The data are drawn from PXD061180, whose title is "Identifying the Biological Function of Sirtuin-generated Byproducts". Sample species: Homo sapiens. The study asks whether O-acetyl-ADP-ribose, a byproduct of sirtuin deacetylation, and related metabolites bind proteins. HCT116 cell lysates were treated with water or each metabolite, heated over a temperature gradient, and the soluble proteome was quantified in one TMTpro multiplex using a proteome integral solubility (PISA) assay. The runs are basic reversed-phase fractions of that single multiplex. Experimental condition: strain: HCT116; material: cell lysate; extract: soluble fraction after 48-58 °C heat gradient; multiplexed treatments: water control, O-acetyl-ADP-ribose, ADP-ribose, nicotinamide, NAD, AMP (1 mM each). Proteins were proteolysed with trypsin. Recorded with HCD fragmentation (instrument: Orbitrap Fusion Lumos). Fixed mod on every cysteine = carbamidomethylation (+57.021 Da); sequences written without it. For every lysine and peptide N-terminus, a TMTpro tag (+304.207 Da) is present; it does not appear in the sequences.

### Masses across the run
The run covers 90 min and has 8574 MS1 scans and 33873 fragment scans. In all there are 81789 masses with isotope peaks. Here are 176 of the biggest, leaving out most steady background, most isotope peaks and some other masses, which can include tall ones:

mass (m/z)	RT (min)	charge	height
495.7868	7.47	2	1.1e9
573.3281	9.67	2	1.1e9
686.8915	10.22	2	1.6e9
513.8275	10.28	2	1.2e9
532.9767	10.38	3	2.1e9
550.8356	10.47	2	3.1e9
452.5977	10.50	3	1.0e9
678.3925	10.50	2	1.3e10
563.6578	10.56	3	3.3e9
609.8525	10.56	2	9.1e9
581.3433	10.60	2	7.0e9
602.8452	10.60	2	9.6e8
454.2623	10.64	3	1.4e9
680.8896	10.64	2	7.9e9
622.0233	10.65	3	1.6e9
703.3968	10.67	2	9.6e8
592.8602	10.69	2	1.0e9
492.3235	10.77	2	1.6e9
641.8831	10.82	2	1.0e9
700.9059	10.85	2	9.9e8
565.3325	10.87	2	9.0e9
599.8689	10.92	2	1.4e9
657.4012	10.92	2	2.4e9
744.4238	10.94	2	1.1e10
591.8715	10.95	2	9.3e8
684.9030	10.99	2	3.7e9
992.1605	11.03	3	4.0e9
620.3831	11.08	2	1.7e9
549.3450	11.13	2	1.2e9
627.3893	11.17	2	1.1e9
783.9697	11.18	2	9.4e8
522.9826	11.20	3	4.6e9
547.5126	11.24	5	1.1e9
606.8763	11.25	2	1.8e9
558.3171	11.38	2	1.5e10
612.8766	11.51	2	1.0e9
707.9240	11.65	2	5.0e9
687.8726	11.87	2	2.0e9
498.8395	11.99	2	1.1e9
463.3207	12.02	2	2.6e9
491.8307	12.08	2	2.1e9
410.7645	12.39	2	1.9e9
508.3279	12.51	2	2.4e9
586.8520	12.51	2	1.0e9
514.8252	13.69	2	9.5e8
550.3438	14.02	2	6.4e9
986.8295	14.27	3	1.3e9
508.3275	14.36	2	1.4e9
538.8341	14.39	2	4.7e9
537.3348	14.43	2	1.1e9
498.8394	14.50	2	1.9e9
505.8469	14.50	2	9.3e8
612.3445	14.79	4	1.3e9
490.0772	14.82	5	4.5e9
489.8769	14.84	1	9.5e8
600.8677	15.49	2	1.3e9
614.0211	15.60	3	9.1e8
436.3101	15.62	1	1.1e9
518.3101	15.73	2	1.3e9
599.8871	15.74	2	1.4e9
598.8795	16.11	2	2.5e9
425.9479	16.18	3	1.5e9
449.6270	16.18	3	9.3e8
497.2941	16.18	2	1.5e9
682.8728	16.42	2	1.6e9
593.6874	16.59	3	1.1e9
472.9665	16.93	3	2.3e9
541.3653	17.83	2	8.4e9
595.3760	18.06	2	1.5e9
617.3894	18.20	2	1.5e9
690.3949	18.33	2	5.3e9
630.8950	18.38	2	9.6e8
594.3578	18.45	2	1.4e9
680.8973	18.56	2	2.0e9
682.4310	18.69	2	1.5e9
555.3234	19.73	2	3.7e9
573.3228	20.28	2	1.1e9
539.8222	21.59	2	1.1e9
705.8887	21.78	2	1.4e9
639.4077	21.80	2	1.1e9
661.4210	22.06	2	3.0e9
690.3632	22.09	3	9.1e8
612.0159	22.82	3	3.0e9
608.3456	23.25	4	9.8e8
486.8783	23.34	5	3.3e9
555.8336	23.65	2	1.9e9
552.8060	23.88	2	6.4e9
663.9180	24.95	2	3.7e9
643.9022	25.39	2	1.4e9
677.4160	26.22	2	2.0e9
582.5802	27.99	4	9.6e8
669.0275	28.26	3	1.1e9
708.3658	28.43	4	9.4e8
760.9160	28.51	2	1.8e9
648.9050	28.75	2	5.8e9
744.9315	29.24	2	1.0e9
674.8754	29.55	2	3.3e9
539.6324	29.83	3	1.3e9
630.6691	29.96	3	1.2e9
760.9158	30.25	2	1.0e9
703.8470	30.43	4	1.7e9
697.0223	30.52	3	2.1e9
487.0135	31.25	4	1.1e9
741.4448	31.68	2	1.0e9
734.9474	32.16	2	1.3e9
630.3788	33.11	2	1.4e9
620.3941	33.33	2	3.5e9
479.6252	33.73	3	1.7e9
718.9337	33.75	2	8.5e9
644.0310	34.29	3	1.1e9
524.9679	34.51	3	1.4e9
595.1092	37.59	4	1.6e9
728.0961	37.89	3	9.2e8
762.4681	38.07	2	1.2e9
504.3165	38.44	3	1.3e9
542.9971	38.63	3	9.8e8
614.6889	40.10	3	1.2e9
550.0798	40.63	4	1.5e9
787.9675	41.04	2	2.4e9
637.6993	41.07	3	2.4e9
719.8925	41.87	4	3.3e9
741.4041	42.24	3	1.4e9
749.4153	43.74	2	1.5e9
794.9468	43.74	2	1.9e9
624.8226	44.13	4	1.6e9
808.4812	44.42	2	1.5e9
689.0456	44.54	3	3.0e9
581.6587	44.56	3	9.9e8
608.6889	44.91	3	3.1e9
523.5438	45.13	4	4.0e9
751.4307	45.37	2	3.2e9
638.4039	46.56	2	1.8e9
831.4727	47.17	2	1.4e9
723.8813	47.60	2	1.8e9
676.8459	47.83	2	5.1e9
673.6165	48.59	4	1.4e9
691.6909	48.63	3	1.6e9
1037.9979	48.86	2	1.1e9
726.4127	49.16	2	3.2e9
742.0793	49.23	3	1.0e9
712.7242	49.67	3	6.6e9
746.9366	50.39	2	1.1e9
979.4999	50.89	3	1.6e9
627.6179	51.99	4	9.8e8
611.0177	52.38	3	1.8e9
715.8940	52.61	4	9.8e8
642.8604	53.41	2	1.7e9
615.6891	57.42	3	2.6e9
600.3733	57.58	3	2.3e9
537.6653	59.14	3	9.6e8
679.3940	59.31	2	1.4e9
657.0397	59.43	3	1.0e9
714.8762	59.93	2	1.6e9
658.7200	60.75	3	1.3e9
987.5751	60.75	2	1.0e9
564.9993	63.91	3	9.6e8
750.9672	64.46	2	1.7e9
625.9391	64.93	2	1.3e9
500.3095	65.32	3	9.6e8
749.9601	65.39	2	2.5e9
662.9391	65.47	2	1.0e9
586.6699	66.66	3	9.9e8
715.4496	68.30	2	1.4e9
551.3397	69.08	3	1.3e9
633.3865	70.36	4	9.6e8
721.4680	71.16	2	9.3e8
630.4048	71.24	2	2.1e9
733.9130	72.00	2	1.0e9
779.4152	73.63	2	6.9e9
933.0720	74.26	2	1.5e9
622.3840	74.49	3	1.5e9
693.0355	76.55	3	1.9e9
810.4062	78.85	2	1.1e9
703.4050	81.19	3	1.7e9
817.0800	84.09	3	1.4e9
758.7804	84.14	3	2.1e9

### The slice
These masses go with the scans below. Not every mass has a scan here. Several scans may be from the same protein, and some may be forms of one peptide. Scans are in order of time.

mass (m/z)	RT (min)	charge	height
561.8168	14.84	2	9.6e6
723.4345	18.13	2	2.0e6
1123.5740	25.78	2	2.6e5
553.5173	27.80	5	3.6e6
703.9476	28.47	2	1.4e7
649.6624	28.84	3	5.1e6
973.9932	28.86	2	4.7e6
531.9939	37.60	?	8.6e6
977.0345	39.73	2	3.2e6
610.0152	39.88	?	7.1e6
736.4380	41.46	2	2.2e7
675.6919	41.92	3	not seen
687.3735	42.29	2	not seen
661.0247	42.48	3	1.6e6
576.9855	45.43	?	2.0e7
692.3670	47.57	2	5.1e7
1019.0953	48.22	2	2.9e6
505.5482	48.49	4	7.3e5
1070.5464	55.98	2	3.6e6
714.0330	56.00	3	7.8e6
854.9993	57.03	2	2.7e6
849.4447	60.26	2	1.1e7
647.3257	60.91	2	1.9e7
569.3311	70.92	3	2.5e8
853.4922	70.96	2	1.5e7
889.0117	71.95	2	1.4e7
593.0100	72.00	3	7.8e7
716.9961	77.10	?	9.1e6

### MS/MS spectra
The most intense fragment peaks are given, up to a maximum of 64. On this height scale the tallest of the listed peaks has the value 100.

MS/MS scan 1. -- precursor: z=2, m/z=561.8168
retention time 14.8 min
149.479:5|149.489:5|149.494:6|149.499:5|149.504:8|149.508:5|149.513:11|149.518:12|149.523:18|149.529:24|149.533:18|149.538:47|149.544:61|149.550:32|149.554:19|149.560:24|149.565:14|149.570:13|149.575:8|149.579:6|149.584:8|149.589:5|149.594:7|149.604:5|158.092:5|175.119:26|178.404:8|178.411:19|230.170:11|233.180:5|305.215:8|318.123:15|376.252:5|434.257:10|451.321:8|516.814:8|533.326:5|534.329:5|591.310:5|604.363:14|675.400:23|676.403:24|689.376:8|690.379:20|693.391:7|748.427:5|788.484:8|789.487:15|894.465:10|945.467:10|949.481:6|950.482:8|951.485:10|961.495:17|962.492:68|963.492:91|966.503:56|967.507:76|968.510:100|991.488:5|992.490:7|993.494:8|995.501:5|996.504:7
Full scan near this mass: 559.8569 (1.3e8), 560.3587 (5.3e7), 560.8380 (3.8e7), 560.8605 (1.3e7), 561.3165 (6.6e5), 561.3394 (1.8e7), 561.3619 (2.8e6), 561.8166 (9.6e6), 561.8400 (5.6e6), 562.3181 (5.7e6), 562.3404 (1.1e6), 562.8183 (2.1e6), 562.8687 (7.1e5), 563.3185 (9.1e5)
Plausible peptides:
#1 EVAALCR [probable]
From: X-ray repair cross-complementing protein 6 (XRCC6, P12956)
Peak annotations: 175.119 [y1] | 689.376 [y6] | 434.257 [b1] | 533.326 [b2] | 604.363 [b3] | 675.400 [b4] | 788.484 [b5] | 158.092 [y1-NH3] | 318.123 [y2-NH3] | 305.215 [tag ion]

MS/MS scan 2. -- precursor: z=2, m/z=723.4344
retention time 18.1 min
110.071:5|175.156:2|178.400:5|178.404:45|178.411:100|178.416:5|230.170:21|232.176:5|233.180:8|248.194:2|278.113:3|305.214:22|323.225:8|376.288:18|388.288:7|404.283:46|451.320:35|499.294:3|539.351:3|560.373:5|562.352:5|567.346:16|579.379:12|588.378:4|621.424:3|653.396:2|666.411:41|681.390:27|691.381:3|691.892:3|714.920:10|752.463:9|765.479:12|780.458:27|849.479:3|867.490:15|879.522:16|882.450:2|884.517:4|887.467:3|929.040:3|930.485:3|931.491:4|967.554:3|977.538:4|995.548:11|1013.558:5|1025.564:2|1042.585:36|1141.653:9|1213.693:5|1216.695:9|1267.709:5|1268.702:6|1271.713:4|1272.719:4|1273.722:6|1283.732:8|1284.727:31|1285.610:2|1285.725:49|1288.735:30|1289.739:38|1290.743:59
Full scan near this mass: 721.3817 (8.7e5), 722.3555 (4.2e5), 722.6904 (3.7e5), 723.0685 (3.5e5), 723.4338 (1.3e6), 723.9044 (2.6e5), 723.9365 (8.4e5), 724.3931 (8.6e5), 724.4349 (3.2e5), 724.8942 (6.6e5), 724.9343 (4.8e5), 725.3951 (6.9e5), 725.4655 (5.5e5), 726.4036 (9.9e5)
Plausible peptides:
#1 VYNVSQK [confident]
From: Ceramide-1-phosphate transfer protein (CPTP, Q5TA50)
Peak annotations: 451.320 [y1] | 579.379 [y2] | 666.411 [y3] | 765.479 [y4] | 879.522 [y5] | 1042.585 [y6] | 404.283 [b1] | 567.346 [b2] | 681.390 [b3] | 780.458 [b4] | 867.490 [b5] | 995.548 [b6] | 562.352 [y2-NH3] | 1025.564 [y6-NH3] | 849.479 [b5-H2O] | 977.538 [b6-H2O] | 376.288 [a1] | 539.351 [a2] | 653.396 [a3] | 752.463 [a4] | 967.554 [a6] | 714.920 [precursor-NH3²⁺] | 305.214 [tag ion]

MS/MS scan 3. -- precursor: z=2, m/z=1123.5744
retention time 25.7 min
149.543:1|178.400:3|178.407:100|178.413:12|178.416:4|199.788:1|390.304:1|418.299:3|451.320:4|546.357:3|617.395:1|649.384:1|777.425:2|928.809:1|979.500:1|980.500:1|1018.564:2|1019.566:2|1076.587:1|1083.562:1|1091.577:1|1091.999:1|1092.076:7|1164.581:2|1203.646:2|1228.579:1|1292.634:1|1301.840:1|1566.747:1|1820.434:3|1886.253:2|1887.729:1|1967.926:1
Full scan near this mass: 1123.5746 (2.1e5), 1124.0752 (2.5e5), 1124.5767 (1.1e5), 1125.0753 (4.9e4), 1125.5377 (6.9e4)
Plausible peptides:
#1 LQACLQGQSGADM[Oxidation]DK [probable]
From: SH3 domain-binding protein 1 (SH3BP1, Q9Y3L3) (or a close relative)
Peak annotations: 451.320 [y1] | 1228.579 [y9] | 418.299 [b1] | 546.357 [b2] | 617.395 [b3] | 777.425 [b4] | 1018.564 [b6] | 1203.646 [b8] | 649.384 [y3-CH4SO] | 979.500 [y7-CH4SO] | 1164.581 [y9-CH4SO] | 1292.634 [y10-CH4SO] | 390.304 [a1] | 1091.577 [precursor-CH4SO²⁺] | 980.500 [y7-CH4SO+i] | 1019.566 [b6+i]

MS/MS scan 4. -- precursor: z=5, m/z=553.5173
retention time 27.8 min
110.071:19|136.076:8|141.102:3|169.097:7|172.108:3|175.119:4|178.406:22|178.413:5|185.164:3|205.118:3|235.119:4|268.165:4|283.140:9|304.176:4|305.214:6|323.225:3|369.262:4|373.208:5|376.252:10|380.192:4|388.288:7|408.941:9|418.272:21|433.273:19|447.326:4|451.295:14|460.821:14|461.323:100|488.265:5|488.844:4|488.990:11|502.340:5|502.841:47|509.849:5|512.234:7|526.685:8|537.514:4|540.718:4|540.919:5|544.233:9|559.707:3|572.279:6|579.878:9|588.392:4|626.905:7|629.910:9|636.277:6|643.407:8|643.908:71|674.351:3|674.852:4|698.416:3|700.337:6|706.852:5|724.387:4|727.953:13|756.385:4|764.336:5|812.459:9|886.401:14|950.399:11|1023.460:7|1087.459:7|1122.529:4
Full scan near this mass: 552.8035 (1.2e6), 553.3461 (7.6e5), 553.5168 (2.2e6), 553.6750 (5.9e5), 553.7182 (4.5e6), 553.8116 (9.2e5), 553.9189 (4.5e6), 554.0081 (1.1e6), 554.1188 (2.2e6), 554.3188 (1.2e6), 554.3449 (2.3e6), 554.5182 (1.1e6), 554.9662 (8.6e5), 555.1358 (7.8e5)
Plausible peptides:
#1 ALKPPHVILVHGEQNEM[Oxidation]AR [confident]
From: Cleavage and polyadenylation specificity factor subunit 3 (CPSF3, Q9UKF6)
Peak annotations: 175.119 [y1] | 636.277 [y5] | 764.336 [y6] | 950.399 [y8] | 1087.459 [y9] | 544.233 [y9²⁺] | 706.852 [y12²⁺] | 756.385 [y13²⁺] | 376.252 [b1] | 461.323 [b3²⁺] | 509.849 [b4²⁺] | 626.905 [b6²⁺] | 418.272 [b6³⁺] | 451.295 [b7³⁺] | 488.990 [b8³⁺] | 526.685 [b9³⁺] | 559.707 [b10³⁺] | 572.279 [y5-CH4SO] | 700.337 [y6-CH4SO] | 886.401 [y8-CH4SO] | 1023.460 [y9-CH4SO] | 512.234 [y9-CH4SO²⁺] | 1122.529 [y10-CH4SO] | 674.852 [y12-CH4SO²⁺] | 724.387 [y13-CH4SO²⁺] | 540.718 [precursor-CH4SO⁵⁺] | 110.071 [Imm-H] | 305.214 [tag ion] | 540.919 [precursor-CH4SO⁵⁺+i]

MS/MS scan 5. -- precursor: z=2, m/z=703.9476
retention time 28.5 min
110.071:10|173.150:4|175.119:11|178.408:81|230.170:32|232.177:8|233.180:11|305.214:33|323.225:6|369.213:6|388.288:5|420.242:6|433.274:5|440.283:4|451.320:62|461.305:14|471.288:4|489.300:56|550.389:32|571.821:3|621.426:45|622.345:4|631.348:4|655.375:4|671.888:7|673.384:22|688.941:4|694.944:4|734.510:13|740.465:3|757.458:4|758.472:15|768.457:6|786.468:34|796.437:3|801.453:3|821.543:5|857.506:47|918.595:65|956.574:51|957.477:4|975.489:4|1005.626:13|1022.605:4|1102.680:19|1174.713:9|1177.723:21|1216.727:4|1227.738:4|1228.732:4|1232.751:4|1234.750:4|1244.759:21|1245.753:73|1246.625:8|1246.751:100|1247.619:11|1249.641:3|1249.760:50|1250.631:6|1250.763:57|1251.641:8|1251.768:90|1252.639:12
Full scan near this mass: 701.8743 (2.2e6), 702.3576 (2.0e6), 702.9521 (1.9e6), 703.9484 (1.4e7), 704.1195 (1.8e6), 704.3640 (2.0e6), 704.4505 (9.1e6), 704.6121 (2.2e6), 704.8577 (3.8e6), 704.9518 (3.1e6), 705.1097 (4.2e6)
Plausible peptides:
#1 PSPSIAVK [confident]
From: Zinc finger and BTB domain-containing protein 21 (ZBTB21, Q9ULJ3)
Peak annotations: 451.320 [y1] | 550.389 [y2] | 621.426 [y3] | 734.510 [y4] | 821.543 [y5] | 918.595 [y6] | 1005.626 [y7] | 489.300 [b2] | 673.384 [b4] | 786.468 [b5] | 857.506 [b6] | 956.574 [b7] | 471.288 [b2-H2O] | 655.375 [b4-H2O] | 768.457 [b5-H2O] | 461.305 [a2] | 758.472 [a5] | 694.944 [precursor-H2O²⁺] | 369.213 [int. PSIA] | 305.214 [tag ion]

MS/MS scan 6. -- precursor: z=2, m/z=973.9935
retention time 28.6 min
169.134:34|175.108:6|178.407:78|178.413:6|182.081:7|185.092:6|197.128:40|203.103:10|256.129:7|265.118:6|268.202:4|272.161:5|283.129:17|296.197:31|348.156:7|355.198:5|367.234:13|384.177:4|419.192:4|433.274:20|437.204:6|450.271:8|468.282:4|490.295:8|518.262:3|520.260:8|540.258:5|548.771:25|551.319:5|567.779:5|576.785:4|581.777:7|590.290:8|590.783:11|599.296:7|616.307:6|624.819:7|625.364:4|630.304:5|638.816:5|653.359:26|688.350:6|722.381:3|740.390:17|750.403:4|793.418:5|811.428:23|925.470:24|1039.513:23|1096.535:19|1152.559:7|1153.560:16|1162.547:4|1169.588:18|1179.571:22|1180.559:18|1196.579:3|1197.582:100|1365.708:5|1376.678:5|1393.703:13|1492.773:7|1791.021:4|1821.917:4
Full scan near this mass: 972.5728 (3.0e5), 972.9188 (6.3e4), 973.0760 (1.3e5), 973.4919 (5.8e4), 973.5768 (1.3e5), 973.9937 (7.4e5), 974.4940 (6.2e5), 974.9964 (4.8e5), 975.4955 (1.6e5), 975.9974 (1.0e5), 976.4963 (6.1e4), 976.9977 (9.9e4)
Plausible peptides:
#1 QGYSANNGTPVVATTY [confident]
From: Diphosphoinositol polyphosphate phosphohydrolase 1 (NUDT3, O95989)
Peak annotations: 182.081 [y1] | 283.129 [y2] | 384.177 [y3] | 750.403 [y7] | 433.274 [b1] | 490.295 [b2] | 653.359 [b3] | 740.390 [b4] | 811.428 [b5] | 925.470 [b6] | 1039.513 [b7] | 1096.535 [b8] | 1197.582 [b9] | 1393.703 [b11] | 1492.773 [b12] | 265.118 [y2-H2O] | 437.204 [y4-H2O] | 722.381 [b4-H2O] | 793.418 [b5-H2O] | 1179.571 [b9-H2O] | 1180.559 [b9-NH3] | 1376.678 [b11-NH3] | 625.364 [a3] | 1169.588 [a9] | 1365.708 [a11] | 169.134 [int. PV-CO] | 175.108 [int. TT-CO] | 185.092 [int. TT-H2O] | 197.128 [int. PV] | 203.103 [int. TT] | 256.129 [int. GTP] | 272.161 [int. VAT] | 296.197 [int. PVV] | 355.198 [int. GTPV] | 367.234 [int. PVVA] | 468.282 [int. PVVAT]

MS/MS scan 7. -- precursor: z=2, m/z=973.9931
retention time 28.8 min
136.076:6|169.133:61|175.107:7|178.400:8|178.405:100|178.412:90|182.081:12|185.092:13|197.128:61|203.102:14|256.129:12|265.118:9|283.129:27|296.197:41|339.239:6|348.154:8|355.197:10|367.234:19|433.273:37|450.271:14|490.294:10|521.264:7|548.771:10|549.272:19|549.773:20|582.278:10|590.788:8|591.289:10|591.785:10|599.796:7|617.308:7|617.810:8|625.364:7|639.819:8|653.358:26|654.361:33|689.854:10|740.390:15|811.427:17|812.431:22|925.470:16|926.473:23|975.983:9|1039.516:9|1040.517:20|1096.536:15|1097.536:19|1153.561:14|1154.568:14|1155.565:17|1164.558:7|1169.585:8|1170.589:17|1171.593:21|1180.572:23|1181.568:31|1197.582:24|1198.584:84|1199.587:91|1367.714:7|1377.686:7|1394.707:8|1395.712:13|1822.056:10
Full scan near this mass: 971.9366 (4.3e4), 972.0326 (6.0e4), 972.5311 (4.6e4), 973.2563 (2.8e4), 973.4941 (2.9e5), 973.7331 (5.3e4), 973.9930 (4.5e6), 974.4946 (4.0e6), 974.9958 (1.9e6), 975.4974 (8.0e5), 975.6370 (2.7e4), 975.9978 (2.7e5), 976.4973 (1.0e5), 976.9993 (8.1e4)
The same precursor as scan 6 and at about the same time. The peaks in common include that scan's b4, b5, b6, b7, b8, b9, y1 and y2.
Plausible peptides:
#1 QGYSANNGTPVVATTY [confident]
From: Diphosphoinositol polyphosphate phosphohydrolase 1 (NUDT3, O95989)
Peak annotations: 182.081 [y1] | 283.129 [y2] | 433.273 [b1] | 490.294 [b2] | 653.358 [b3] | 740.390 [b4] | 811.427 [b5] | 925.470 [b6] | 1039.516 [b7] | 1096.536 [b8] | 1197.582 [b9] | 265.118 [y2-H2O] | 625.364 [a3] | 1169.585 [a9] | 136.076 [Imm-Y] | 1097.536 [b8+i]

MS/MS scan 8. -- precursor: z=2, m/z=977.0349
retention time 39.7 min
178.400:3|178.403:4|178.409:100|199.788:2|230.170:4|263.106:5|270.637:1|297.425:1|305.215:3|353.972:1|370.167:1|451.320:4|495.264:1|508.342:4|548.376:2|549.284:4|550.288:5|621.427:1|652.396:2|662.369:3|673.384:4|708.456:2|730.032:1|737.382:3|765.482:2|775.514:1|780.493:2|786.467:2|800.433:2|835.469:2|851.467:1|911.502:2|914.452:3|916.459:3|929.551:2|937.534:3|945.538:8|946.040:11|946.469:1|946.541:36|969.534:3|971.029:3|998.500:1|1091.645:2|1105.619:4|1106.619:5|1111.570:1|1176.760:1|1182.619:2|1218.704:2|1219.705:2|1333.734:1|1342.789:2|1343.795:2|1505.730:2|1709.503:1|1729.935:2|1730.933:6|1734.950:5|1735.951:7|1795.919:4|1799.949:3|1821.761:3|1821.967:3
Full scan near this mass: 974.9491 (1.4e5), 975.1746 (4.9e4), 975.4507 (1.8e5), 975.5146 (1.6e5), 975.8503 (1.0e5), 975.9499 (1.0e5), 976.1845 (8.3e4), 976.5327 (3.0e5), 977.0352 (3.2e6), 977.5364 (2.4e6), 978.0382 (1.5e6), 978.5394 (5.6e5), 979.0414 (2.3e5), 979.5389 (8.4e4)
Plausible peptides:
#1 EDLHDM[Oxidation]LASLGK [probable]
From: Myosin regulatory light polypeptide 9 (MYL9, P24844) (or a close relative)
Peak annotations: 451.320 [y1] | 508.342 [y2] | 621.427 [y3] | 708.456 [y4] | 549.284 [b2] | 662.369 [b3] | 914.452 [b5] | 305.215 [tag ion]

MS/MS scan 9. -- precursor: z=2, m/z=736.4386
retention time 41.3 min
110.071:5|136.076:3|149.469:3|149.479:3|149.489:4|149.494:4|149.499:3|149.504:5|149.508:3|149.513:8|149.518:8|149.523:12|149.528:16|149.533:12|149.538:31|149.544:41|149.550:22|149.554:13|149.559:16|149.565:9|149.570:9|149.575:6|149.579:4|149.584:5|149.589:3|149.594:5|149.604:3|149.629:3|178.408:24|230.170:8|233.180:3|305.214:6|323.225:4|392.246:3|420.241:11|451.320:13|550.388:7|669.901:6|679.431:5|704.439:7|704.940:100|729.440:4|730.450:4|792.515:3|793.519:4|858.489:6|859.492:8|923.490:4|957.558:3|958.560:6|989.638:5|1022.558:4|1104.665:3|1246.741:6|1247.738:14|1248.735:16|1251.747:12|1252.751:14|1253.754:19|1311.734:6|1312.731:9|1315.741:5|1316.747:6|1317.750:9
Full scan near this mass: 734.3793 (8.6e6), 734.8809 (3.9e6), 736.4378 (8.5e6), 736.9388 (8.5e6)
Plausible peptides:
#1 DM[Oxidation]LLEVK [probable]
From: Hexokinase-1 (HK1, P19367)
Peak annotations: 451.320 [y1] | 550.388 [y2] | 679.431 [y3] | 792.515 [y4] | 420.241 [b1] | 858.489 [b5-CH4SO] | 957.558 [b6-CH4SO] | 392.246 [a1] | 704.439 [precursor-CH4SO²⁺] | 305.214 [tag ion]

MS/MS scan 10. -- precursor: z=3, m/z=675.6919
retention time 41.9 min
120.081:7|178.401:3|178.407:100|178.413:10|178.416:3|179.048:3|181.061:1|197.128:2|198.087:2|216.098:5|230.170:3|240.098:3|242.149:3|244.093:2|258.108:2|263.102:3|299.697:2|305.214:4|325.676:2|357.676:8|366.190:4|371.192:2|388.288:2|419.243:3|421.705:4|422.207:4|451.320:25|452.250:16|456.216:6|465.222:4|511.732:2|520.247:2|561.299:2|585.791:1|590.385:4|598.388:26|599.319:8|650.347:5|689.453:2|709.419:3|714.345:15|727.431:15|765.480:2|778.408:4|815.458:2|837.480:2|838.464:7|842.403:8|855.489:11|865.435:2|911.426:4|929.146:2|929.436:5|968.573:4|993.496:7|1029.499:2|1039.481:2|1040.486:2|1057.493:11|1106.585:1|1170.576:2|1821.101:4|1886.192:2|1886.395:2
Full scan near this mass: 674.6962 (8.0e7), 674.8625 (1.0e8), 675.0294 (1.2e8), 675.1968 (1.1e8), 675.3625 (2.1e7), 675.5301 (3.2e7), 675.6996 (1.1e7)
Plausible peptides:
#1 M[Oxidation]FDQSQIQEFK [confident]
From: Myosin regulatory light polypeptide 9 (MYL9, P24844) (or a close relative)
Peak annotations: 451.320 [y1] | 598.388 [y2] | 299.697 [y2²⁺] | 727.431 [y3] | 855.489 [y4] | 968.573 [y5] | 452.250 [b1] | 599.319 [b2] | 714.345 [b3] | 842.403 [b4] | 929.436 [b5] | 1057.493 [b6] | 1170.576 [b7] | 709.419 [y3-H2O] | 837.480 [y4-H2O] | 838.464 [y4-NH3] | 419.243 [y4-H2O²⁺] | 778.408 [y10-H2O²⁺] | 650.347 [b3-CH4SO] | 865.435 [b5-CH4SO] | 911.426 [b5-H2O] | 993.496 [b6-CH4SO] | 1039.481 [b6-H2O] | 1106.585 [b7-CH4SO] | 1029.499 [a6] | 198.087 [int. QS-H2O] | 216.098 [int. QS] | 240.098 [int. QE-H2O] | 242.149 [int. QI] | 244.093 [int. DQ] | 258.108 [int. QE] | 263.102 [int. FD] | 371.192 [int. IQE] | 120.081 [Imm-F] | 305.214 [tag ion] | 1040.486 [b6-H2O+i]

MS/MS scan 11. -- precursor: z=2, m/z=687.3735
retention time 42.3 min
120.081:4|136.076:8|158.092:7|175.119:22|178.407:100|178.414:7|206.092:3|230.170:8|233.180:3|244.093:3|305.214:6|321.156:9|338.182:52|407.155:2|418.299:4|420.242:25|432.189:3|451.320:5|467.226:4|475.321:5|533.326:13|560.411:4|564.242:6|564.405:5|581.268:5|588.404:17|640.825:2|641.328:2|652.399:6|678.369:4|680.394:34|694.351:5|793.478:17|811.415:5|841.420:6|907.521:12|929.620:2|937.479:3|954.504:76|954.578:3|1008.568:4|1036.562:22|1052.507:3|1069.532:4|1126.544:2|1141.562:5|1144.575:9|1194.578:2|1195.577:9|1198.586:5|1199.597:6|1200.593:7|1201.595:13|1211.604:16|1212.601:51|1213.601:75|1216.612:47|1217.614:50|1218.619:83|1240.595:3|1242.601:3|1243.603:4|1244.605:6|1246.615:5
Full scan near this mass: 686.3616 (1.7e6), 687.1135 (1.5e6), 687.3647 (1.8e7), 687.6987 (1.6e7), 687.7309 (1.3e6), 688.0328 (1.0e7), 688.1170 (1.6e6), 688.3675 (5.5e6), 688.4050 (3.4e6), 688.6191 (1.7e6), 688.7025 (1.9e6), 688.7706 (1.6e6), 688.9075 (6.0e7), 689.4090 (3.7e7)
Plausible peptides:
#1 DLFINEYR [confident]
From: Anaphase-promoting complex subunit 2 (ANAPC2, Q9UJX6)
Peak annotations: 175.119 [y1] | 338.182 [y2] | 467.226 [y3] | 581.268 [y4] | 694.351 [y5] | 841.420 [y6] | 954.504 [y7] | 420.242 [b1] | 533.326 [b2] | 680.394 [b3] | 793.478 [b4] | 907.521 [b5] | 1036.562 [b6] | 158.092 [y1-NH3] | 321.156 [y2-NH3] | 564.242 [y4-NH3] | 937.479 [y7-NH3] | 652.399 [a3] | 1008.568 [a6] | 678.369 [precursor-H2O²⁺] | 407.155 [int. NEY] | 120.081 [Imm-F] | 136.076 [Imm-Y] | 305.214 [tag ion]

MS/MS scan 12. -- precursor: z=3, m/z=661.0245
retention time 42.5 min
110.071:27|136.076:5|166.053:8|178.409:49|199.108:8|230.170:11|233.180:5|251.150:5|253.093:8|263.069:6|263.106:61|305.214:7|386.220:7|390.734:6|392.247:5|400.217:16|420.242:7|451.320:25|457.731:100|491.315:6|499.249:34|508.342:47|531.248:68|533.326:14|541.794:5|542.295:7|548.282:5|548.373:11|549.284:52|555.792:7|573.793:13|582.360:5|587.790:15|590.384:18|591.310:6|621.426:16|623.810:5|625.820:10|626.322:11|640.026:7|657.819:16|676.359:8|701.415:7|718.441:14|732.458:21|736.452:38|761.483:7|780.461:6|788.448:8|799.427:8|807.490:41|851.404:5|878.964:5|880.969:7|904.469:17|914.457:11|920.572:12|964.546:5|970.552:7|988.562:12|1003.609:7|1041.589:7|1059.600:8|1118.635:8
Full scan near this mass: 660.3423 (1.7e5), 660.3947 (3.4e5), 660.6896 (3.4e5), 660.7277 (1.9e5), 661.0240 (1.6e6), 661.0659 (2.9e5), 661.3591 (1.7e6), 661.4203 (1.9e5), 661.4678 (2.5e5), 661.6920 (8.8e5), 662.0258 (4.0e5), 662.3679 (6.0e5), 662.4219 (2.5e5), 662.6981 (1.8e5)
Against scan 8, this peptide measures about 28.00 Da heavier. Shared peaks include that scan's b2, b5, y1, y2 and y3. Moved by the same mass: that scan's y4 to 736.452.
Plausible peptides:
#1 EDLHDM[Oxidation]LAS[Formyl]LGK [probable]
From: Myosin regulatory light polypeptide 9 (MYL9, P24844) (or a close relative)
Peak annotations: 451.320 [y1] | 508.342 [y2] | 621.426 [y3] | 736.452 [y4] | 807.490 [y5] | 920.572 [y6] | 549.284 [b2] | 799.427 [b4] | 400.217 [b4²⁺] | 914.457 [b5] | 457.731 [b5²⁺] | 531.248 [b6²⁺] | 587.790 [b7²⁺] | 491.315 [y2-NH3] | 718.441 [y4-H2O] | 1003.609 [y7-CH4SO] | 1118.635 [y8-CH4SO] | 251.150 [int. LH] | 253.093 [int. HD] | 263.069 [int. DM[Oxidation]] | 110.071 [Imm-H] | 305.214 [tag ion]

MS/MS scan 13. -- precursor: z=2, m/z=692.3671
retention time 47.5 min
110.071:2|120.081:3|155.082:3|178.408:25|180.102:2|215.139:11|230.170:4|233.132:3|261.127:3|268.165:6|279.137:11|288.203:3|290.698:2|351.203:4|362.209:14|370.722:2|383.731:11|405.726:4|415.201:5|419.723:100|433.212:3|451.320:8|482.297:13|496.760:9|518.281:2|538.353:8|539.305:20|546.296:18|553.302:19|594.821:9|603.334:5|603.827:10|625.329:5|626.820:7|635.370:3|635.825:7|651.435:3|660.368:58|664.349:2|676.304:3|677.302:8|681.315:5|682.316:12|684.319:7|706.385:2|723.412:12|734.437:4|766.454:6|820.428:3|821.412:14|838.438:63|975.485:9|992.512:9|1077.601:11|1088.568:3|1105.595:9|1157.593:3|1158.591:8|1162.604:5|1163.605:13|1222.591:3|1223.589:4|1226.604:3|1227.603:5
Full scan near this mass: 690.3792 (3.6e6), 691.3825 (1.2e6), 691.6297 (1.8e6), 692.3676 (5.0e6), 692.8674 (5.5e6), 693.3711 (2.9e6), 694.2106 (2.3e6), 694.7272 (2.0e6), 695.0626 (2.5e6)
Plausible peptides:
#1 RFDDPGLM[Oxidation]L [confident]
From: X-ray repair cross-complementing protein 6 (XRCC6, P12956)
Peak annotations: 279.137 [y2] | 546.296 [y5] | 723.412 [b3] | 838.438 [b4] | 419.723 [b4²⁺] | 992.512 [b6] | 496.760 [b6²⁺] | 1105.595 [b7] | 553.302 [b7²⁺] | 626.820 [b8²⁺] | 215.139 [y2-CH4SO] | 261.127 [y2-H2O] | 482.297 [y5-CH4SO] | 706.385 [b3-NH3] | 820.428 [b4-H2O] | 821.412 [b4-NH3] | 975.485 [b6-NH3] | 1088.568 [b7-NH3] | 1077.601 [a7] | 660.368 [precursor-CH4SO²⁺] | 155.082 [int. PG] | 268.165 [int. PGL] | 415.201 [int. PGLM[Oxidation]] | 120.081 [Imm-F]

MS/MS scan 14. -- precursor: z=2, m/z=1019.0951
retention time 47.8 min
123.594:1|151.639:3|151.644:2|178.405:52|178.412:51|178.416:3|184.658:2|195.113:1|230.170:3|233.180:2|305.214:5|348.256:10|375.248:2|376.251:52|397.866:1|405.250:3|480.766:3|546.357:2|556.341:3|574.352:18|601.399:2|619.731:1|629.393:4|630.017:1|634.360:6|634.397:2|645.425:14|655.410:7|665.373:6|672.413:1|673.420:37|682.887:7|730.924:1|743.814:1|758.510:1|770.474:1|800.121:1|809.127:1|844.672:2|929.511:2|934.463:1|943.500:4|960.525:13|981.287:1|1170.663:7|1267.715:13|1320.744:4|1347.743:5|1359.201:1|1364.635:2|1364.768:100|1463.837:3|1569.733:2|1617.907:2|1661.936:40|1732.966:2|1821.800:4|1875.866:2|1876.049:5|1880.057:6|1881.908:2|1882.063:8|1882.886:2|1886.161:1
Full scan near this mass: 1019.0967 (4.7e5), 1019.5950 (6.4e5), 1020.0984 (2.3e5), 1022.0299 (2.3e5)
Plausible peptides:
#1 APTVPPPLPPTPPQPAR [probable]
From: SH3 domain-binding protein 1 (SH3BP1, Q9Y3L3)
Peak annotations: 665.373 [y6] | 960.525 [y9] | 480.766 [y9²⁺] | 1170.663 [y11] | 1267.715 [y12] | 634.360 [y12²⁺] | 1364.768 [y13] | 682.887 [y13²⁺] | 1463.837 [y14] | 1661.936 [y16] | 376.251 [b1] | 574.352 [b3] | 673.420 [b4] | 770.474 [b5] | 943.500 [y9-NH3] | 1347.743 [y13-NH3] | 556.341 [b3-H2O] | 655.410 [b4-H2O] | 348.256 [a1] | 546.357 [a3] | 645.425 [a4] | 195.113 [int. PP] | 405.250 [int. PPPL] | 305.214 [tag ion]

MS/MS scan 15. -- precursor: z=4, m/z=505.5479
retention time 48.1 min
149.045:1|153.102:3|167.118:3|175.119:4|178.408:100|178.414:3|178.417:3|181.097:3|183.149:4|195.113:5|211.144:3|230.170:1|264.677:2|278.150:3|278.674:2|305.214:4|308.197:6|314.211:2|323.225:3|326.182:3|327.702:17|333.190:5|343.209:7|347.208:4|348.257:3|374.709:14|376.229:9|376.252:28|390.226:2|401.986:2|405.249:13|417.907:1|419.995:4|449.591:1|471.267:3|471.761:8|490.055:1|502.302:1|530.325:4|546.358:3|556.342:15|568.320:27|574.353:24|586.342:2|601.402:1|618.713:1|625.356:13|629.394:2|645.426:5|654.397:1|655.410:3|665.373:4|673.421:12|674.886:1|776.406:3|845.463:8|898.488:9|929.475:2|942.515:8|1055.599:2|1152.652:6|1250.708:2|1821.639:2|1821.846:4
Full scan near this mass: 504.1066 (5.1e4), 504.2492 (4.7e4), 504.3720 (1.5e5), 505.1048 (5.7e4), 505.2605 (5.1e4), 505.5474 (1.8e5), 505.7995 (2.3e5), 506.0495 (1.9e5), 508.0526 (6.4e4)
Against scan 14, this peptide measures about 18.01 Da lighter. Shared peaks include that scan's b1, b3, b4 and y6. Moved by the same mass, divided by the ion's charge: scan 14's y9 to 942.515, y9²⁺ to 471.761, y11 to 1152.652, y12²⁺ to 625.356.
Plausible peptides:
#1 APTVPPPLPPT[Dehydrated]PPQPAR [probable]
From: SH3 domain-binding protein 1 (SH3BP1, Q9Y3L3)
Peak annotations: 175.119 [y1] | 343.209 [y3] | 471.267 [y4] | 568.320 [y5] | 665.373 [y6] | 333.190 [y6²⁺] | 374.709 [y7²⁺] | 845.463 [y8] | 942.515 [y9] | 471.761 [y9²⁺] | 1055.599 [y10] | 1152.652 [y11] | 625.356 [y12²⁺] | 376.252 [b1] | 574.353 [b3] | 673.421 [b4] | 326.182 [y3-NH3] | 556.342 [b3-H2O] | 655.410 [b4-H2O] | 348.257 [a1] | 546.358 [a3] | 645.426 [a4] | 153.102 [int. PT[Dehydrated]-CO] | 167.118 [int. PP-CO] | 181.097 [int. PT[Dehydrated]] | 183.149 [int. PL-CO] | 195.113 [int. PP] | 211.144 [int. PL] | 278.150 [int. PPT[Dehydrated]] | 308.197 [int. PPL] | 405.249 [int. PPPL] | 502.302 [int. PPPLP] | 305.214 [tag ion]

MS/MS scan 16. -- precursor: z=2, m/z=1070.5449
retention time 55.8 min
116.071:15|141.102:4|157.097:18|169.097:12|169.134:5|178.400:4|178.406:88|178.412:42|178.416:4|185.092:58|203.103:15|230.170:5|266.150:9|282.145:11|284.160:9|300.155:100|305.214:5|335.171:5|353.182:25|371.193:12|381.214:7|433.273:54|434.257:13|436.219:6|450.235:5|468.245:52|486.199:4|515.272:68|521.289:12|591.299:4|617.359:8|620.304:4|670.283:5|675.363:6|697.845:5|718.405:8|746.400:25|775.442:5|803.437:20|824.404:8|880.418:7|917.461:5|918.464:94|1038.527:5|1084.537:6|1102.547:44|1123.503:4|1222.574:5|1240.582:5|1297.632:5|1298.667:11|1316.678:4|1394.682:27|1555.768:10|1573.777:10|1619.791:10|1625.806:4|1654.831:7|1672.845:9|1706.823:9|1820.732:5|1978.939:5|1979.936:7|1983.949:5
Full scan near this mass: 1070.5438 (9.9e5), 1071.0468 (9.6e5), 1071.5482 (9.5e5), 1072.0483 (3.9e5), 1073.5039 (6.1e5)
Plausible peptides:
#1 ESPGAPPAFASPPDPWGR [probable]
From: Probable fibrosin-1 (FBRS, Q9HAH7)
Peak annotations: 515.272 [y4] | 824.404 [y7] | 1297.632 [y12] | 1394.682 [y13] | 697.845 [y13²⁺] | 1619.791 [y16] | 1706.823 [y17] | 434.257 [b1] | 521.289 [b2] | 675.363 [b4] | 746.400 [b5] | 1316.678 [b11] | 1625.806 [b14] | 1298.667 [b11-H2O] | 718.405 [a5] | 305.214 [tag ion]

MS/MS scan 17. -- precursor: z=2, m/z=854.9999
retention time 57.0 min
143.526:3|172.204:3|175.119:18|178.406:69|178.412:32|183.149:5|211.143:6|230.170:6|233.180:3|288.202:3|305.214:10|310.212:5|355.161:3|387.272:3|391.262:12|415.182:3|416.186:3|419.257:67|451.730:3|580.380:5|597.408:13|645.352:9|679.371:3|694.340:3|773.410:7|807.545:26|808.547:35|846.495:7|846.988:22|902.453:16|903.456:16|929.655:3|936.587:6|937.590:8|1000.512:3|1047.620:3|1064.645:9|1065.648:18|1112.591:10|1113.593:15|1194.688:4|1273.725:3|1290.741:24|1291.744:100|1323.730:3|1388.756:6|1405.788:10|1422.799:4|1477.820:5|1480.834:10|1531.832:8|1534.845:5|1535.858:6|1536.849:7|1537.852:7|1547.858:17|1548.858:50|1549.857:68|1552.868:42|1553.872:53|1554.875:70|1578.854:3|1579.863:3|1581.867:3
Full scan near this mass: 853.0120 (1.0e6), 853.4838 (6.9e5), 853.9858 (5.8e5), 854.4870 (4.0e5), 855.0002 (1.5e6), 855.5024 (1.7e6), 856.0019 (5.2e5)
Plausible peptides:
#1 NPEQEPIPIVLR [confident]
From: Rho GTPase-activating protein 1 (ARHGAP1, Q07960)
Peak annotations: 175.119 [y1] | 288.202 [y2] | 387.272 [y3] | 597.408 [y5] | 807.545 [y7] | 936.587 [y8] | 1064.645 [y9] | 1290.741 [y11] | 419.257 [b1] | 645.352 [b3] | 773.410 [b4] | 902.453 [b5] | 1112.591 [b7] | 580.380 [y5-NH3] | 1047.620 [y9-NH3] | 1273.725 [y11-NH3] | 391.262 [a1] | 310.212 [int. PIV] | 355.161 [int. PEQ] | 694.340 [int. PEQEPI] | 305.214 [tag ion] | 903.456 [b5+i]

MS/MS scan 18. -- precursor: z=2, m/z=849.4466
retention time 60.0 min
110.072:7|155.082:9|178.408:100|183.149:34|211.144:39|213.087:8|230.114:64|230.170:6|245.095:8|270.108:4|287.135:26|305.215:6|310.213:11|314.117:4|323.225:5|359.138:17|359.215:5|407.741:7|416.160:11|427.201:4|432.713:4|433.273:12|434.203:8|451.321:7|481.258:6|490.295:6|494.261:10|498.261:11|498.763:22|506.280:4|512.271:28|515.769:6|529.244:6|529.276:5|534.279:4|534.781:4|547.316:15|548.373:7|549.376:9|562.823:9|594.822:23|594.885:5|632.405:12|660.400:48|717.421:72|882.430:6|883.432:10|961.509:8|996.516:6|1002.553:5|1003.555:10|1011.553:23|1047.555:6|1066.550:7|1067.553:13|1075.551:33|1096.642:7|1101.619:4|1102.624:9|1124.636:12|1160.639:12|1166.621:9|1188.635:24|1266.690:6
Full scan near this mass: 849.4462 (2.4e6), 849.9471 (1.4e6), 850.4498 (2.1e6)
Plausible peptides:
#1 M[Oxidation]TNTNLAVVFGPN [probable]
From: Rho GTPase-activating protein 1 (ARHGAP1, Q07960)
Peak annotations: 230.114 [y2] | 287.135 [y3] | 434.203 [y4] | 882.430 [b5] | 1066.550 [b7] | 213.087 [y2-NH3] | 270.108 [y3-NH3] | 1002.553 [b7-CH4SO] | 1101.619 [b8-CH4SO] | 305.215 [tag ion]

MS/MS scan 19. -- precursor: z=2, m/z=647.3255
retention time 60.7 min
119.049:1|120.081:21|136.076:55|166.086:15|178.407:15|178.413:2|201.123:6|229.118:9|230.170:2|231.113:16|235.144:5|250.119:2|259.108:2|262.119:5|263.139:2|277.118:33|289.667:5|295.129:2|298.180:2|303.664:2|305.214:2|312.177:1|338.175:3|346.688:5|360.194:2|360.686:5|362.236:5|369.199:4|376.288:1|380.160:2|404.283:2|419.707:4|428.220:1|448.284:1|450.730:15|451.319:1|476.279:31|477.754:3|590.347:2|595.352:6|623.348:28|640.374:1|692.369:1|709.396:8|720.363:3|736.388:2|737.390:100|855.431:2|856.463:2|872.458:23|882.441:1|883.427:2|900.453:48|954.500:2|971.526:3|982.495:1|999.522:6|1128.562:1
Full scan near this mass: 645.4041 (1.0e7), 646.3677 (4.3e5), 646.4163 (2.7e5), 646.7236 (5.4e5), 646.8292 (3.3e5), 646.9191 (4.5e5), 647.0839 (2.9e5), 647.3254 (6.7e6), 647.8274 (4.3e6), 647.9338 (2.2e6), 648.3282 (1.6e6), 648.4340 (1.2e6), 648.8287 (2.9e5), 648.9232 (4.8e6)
Plausible peptides:
#1 GNFNYVEF [confident]
From: Myosin regulatory light polypeptide 9 (MYL9, P24844)
Peak annotations: 166.086 [y1] | 295.129 [y2] | 362.236 [b1] | 476.279 [b2] | 623.348 [b3] | 737.390 [b4] | 900.453 [b5] | 999.522 [b6] | 1128.562 [b7] | 277.118 [y2-H2O] | 720.363 [b4-NH3] | 882.441 [b5-H2O] | 883.427 [b5-NH3] | 982.495 [b6-NH3] | 448.284 [a2] | 595.352 [a3] | 709.396 [a4] | 872.458 [a5] | 971.526 [a6] | 201.123 [int. VE-CO] | 229.118 [int. VE] | 235.144 [int. YV-CO] | 262.119 [int. NF] | 263.139 [int. YV] | 120.081 [Imm-F] | 136.076 [Imm-Y] | 305.214 [tag ion]

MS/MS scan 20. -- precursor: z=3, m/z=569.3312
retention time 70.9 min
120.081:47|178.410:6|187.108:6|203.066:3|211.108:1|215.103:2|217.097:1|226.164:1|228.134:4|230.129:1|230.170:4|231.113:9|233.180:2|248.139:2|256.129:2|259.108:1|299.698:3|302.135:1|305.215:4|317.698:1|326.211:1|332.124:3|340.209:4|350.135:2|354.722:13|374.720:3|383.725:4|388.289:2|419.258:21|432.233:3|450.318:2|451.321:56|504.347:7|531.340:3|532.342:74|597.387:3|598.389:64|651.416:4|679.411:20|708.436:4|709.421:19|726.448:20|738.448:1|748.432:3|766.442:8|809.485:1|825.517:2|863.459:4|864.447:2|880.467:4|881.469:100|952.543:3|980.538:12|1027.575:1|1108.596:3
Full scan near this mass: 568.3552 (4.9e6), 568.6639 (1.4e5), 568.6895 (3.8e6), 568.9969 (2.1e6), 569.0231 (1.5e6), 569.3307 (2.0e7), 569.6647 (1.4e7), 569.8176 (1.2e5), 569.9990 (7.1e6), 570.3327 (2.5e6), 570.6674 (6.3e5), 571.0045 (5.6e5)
Plausible peptides:
#1 NLFSDVQFK [confident]
From: X-ray repair cross-complementing protein 6 (XRCC6, P12956)
Peak annotations: 451.321 [y1] | 226.164 [y1²⁺] | 598.389 [y2] | 299.698 [y2²⁺] | 726.448 [y3] | 825.517 [y4] | 1027.575 [y6] | 419.258 [b1] | 532.342 [b2] | 679.411 [b3] | 766.442 [b4] | 881.469 [b5] | 980.538 [b6] | 1108.596 [b7] | 708.436 [y3-H2O] | 709.421 [y3-NH3] | 748.432 [b4-H2O] | 863.459 [b5-H2O] | 864.447 [b5-NH3] | 504.347 [a2] | 651.416 [a3] | 738.448 [a4] | 952.543 [a6] | 187.108 [int. DV-CO] | 203.066 [int. SD] | 215.103 [int. DV] | 228.134 [int. VQ] | 302.135 [int. SDV] | 332.124 [int. FSD-H2O] | 350.135 [int. FSD] | 120.081 [Imm-F] | 305.215 [tag ion]

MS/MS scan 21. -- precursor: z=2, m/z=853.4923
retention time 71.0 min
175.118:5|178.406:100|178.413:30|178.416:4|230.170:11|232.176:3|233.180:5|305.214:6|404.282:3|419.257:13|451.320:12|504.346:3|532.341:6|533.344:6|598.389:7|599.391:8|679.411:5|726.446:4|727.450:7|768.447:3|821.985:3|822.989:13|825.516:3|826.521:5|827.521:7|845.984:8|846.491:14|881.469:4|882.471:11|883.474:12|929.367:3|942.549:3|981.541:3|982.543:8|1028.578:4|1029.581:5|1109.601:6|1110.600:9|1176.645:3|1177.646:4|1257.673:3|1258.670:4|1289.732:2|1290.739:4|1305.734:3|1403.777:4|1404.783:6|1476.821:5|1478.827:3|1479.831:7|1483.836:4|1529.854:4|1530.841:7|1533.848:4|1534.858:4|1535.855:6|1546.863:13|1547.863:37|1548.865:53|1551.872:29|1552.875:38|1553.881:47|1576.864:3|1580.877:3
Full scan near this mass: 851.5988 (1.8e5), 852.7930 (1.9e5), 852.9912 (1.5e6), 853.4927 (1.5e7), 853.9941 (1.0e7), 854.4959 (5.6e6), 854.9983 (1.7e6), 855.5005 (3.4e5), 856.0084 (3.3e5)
Same neutral mass as scan 20, at another charge and at about the same time. Recurring here: scan 20's b1, b2, b3, b5, y1, y2, y3 and y4.
Plausible peptides:
#1 NLFSDVQFK [probable]
From: X-ray repair cross-complementing protein 6 (XRCC6, P12956)
Peak annotations: 451.320 [y1] | 598.389 [y2] | 726.446 [y3] | 825.516 [y4] | 419.257 [b1] | 532.341 [b2] | 679.411 [b3] | 881.469 [b5] | 504.346 [a2] | 305.214 [tag ion]

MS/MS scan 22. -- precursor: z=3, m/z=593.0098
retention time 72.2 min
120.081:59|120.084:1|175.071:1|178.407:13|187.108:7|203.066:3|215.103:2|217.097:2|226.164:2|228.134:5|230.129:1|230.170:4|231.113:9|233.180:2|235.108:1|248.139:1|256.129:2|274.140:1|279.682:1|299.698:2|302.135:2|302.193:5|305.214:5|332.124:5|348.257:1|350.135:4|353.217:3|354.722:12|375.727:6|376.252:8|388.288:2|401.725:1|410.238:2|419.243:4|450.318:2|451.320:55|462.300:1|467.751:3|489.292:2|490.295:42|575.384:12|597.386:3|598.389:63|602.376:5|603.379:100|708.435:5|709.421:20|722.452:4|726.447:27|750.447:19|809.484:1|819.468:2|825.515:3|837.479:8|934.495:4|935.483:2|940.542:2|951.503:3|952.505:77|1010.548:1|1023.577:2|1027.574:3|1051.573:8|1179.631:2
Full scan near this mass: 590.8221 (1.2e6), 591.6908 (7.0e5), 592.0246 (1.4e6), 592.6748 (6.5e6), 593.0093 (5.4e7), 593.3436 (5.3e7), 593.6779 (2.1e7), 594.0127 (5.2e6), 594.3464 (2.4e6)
Relative to scan 20, the neutral mass is about 71.04 Da heavier. Shared peaks include that scan's y1, y1²⁺, y2, y2²⁺, y3, y4 and y6. Moved by the same mass: that scan's b1 to 490.295 (b2 here), b2 to 603.379 (b3 here), b3 to 750.447 (b4 here), b4 to 837.479 (b5 here), b5 to 952.505 (b6 here).
Plausible peptides:
#1 ANLFSDVQFK [confident]
From: X-ray repair cross-complementing protein 6 (XRCC6, P12956)
Peak annotations: 451.320 [y1] | 226.164 [y1²⁺] | 598.389 [y2] | 299.698 [y2²⁺] | 726.447 [y3] | 825.515 [y4] | 940.542 [y5] | 1027.574 [y6] | 376.252 [b1] | 490.295 [b2] | 603.379 [b3] | 750.447 [b4] | 837.479 [b5] | 952.505 [b6] | 1051.573 [b7] | 1179.631 [b8] | 708.435 [y3-H2O] | 709.421 [y3-NH3] | 1010.548 [y6-NH3] | 819.468 [b5-H2O] | 934.495 [b6-H2O] | 935.483 [b6-NH3] | 348.257 [a1] | 462.300 [a2] | 575.384 [a3] | 722.452 [a4] | 809.484 [a5] | 1023.577 [a7] | 175.071 [int. SD-CO] | 187.108 [int. DV-CO] | 203.066 [int. SD] | 215.103 [int. DV] | 217.097 [int. FS-H2O] | 228.134 [int. NL] | 235.108 [int. FS] | 302.135 [int. SDV] | 332.124 [int. FSD-H2O] | 350.135 [int. FSD] | 120.081 [Imm-F] | 305.214 [tag ion]

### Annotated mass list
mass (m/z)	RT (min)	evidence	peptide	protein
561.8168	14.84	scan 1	EVAALCR	XRCC6
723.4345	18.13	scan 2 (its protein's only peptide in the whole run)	VYNVSQK	CPTP (rests on one peptide)
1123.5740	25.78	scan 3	LQACLQGQSGADM[Oxidation]DK	SH3BP1 (or a close relative)
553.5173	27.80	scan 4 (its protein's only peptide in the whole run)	ALKPPHVILVHGEQNEM[Oxidation]AR	CPSF3 (rests on one peptide)
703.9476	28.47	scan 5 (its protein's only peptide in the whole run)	PSPSIAVK	ZBTB21 (rests on one peptide)
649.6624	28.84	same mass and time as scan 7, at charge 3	QGYSANNGTPVVATTY	NUDT3
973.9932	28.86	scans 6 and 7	QGYSANNGTPVVATTY	NUDT3
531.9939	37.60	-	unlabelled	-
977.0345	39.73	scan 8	EDLHDM[Oxidation]LASLGK	MYL9 (or a close relative)
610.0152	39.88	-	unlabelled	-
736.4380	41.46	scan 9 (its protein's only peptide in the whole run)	DM[Oxidation]LLEVK	HK1 (rests on one peptide)
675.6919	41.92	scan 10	M[Oxidation]FDQSQIQEFK	MYL9 (or a close relative)
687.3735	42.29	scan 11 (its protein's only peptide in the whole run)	DLFINEYR	ANAPC2 (rests on one peptide)
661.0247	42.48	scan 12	EDLHDM[Oxidation]LAS[Formyl]LGK	MYL9 (or a close relative)
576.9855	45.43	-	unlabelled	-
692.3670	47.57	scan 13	RFDDPGLM[Oxidation]L	XRCC6
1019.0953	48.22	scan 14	APTVPPPLPPTPPQPAR	SH3BP1
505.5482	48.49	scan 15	APTVPPPLPPT[Dehydrated]PPQPAR	SH3BP1
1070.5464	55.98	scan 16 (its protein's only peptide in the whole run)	ESPGAPPAFASPPDPWGR	FBRS (rests on one peptide)
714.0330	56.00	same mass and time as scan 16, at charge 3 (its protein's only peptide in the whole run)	ESPGAPPAFASPPDPWGR	FBRS (rests on one peptide)
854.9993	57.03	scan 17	NPEQEPIPIVLR	ARHGAP1
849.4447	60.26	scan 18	M[Oxidation]TNTNLAVVFGPN	ARHGAP1
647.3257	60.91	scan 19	GNFNYVEF	MYL9
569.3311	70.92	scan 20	NLFSDVQFK	XRCC6
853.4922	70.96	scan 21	NLFSDVQFK	XRCC6
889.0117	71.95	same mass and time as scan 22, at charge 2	ANLFSDVQFK	XRCC6
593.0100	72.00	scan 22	ANLFSDVQFK	XRCC6
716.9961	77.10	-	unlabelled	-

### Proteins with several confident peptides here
- Scans 1, 13, 20, 21 and 22: 4 peptides of X-ray repair cross-complementing protein 6 (XRCC6, P12956). These scans cover residues 151-160, 339-347 and 393-399 of its 609 residues.
- Scans 3, 14 and 15: 2 peptides of SH3 domain-binding protein 1 (SH3BP1, Q9Y3L3). These scans cover residues 53-67 and 616-632 of its 701 residues. 1 of the peptides could also come from a close relative.
- Scans 8, 10, 12 and 19: 3 peptides of Myosin regulatory light polypeptide 9 (MYL9, P24844). These scans cover residues 25-35, 52-63 and 152-159 of its 172 residues. 2 of the peptides could also come from a close relative.
- Scans 17 and 18: 2 peptides of Rho GTPase-activating protein 1 (ARHGAP1, Q07960). These scans cover residues 253-264 and 387-399 of its 439 residues.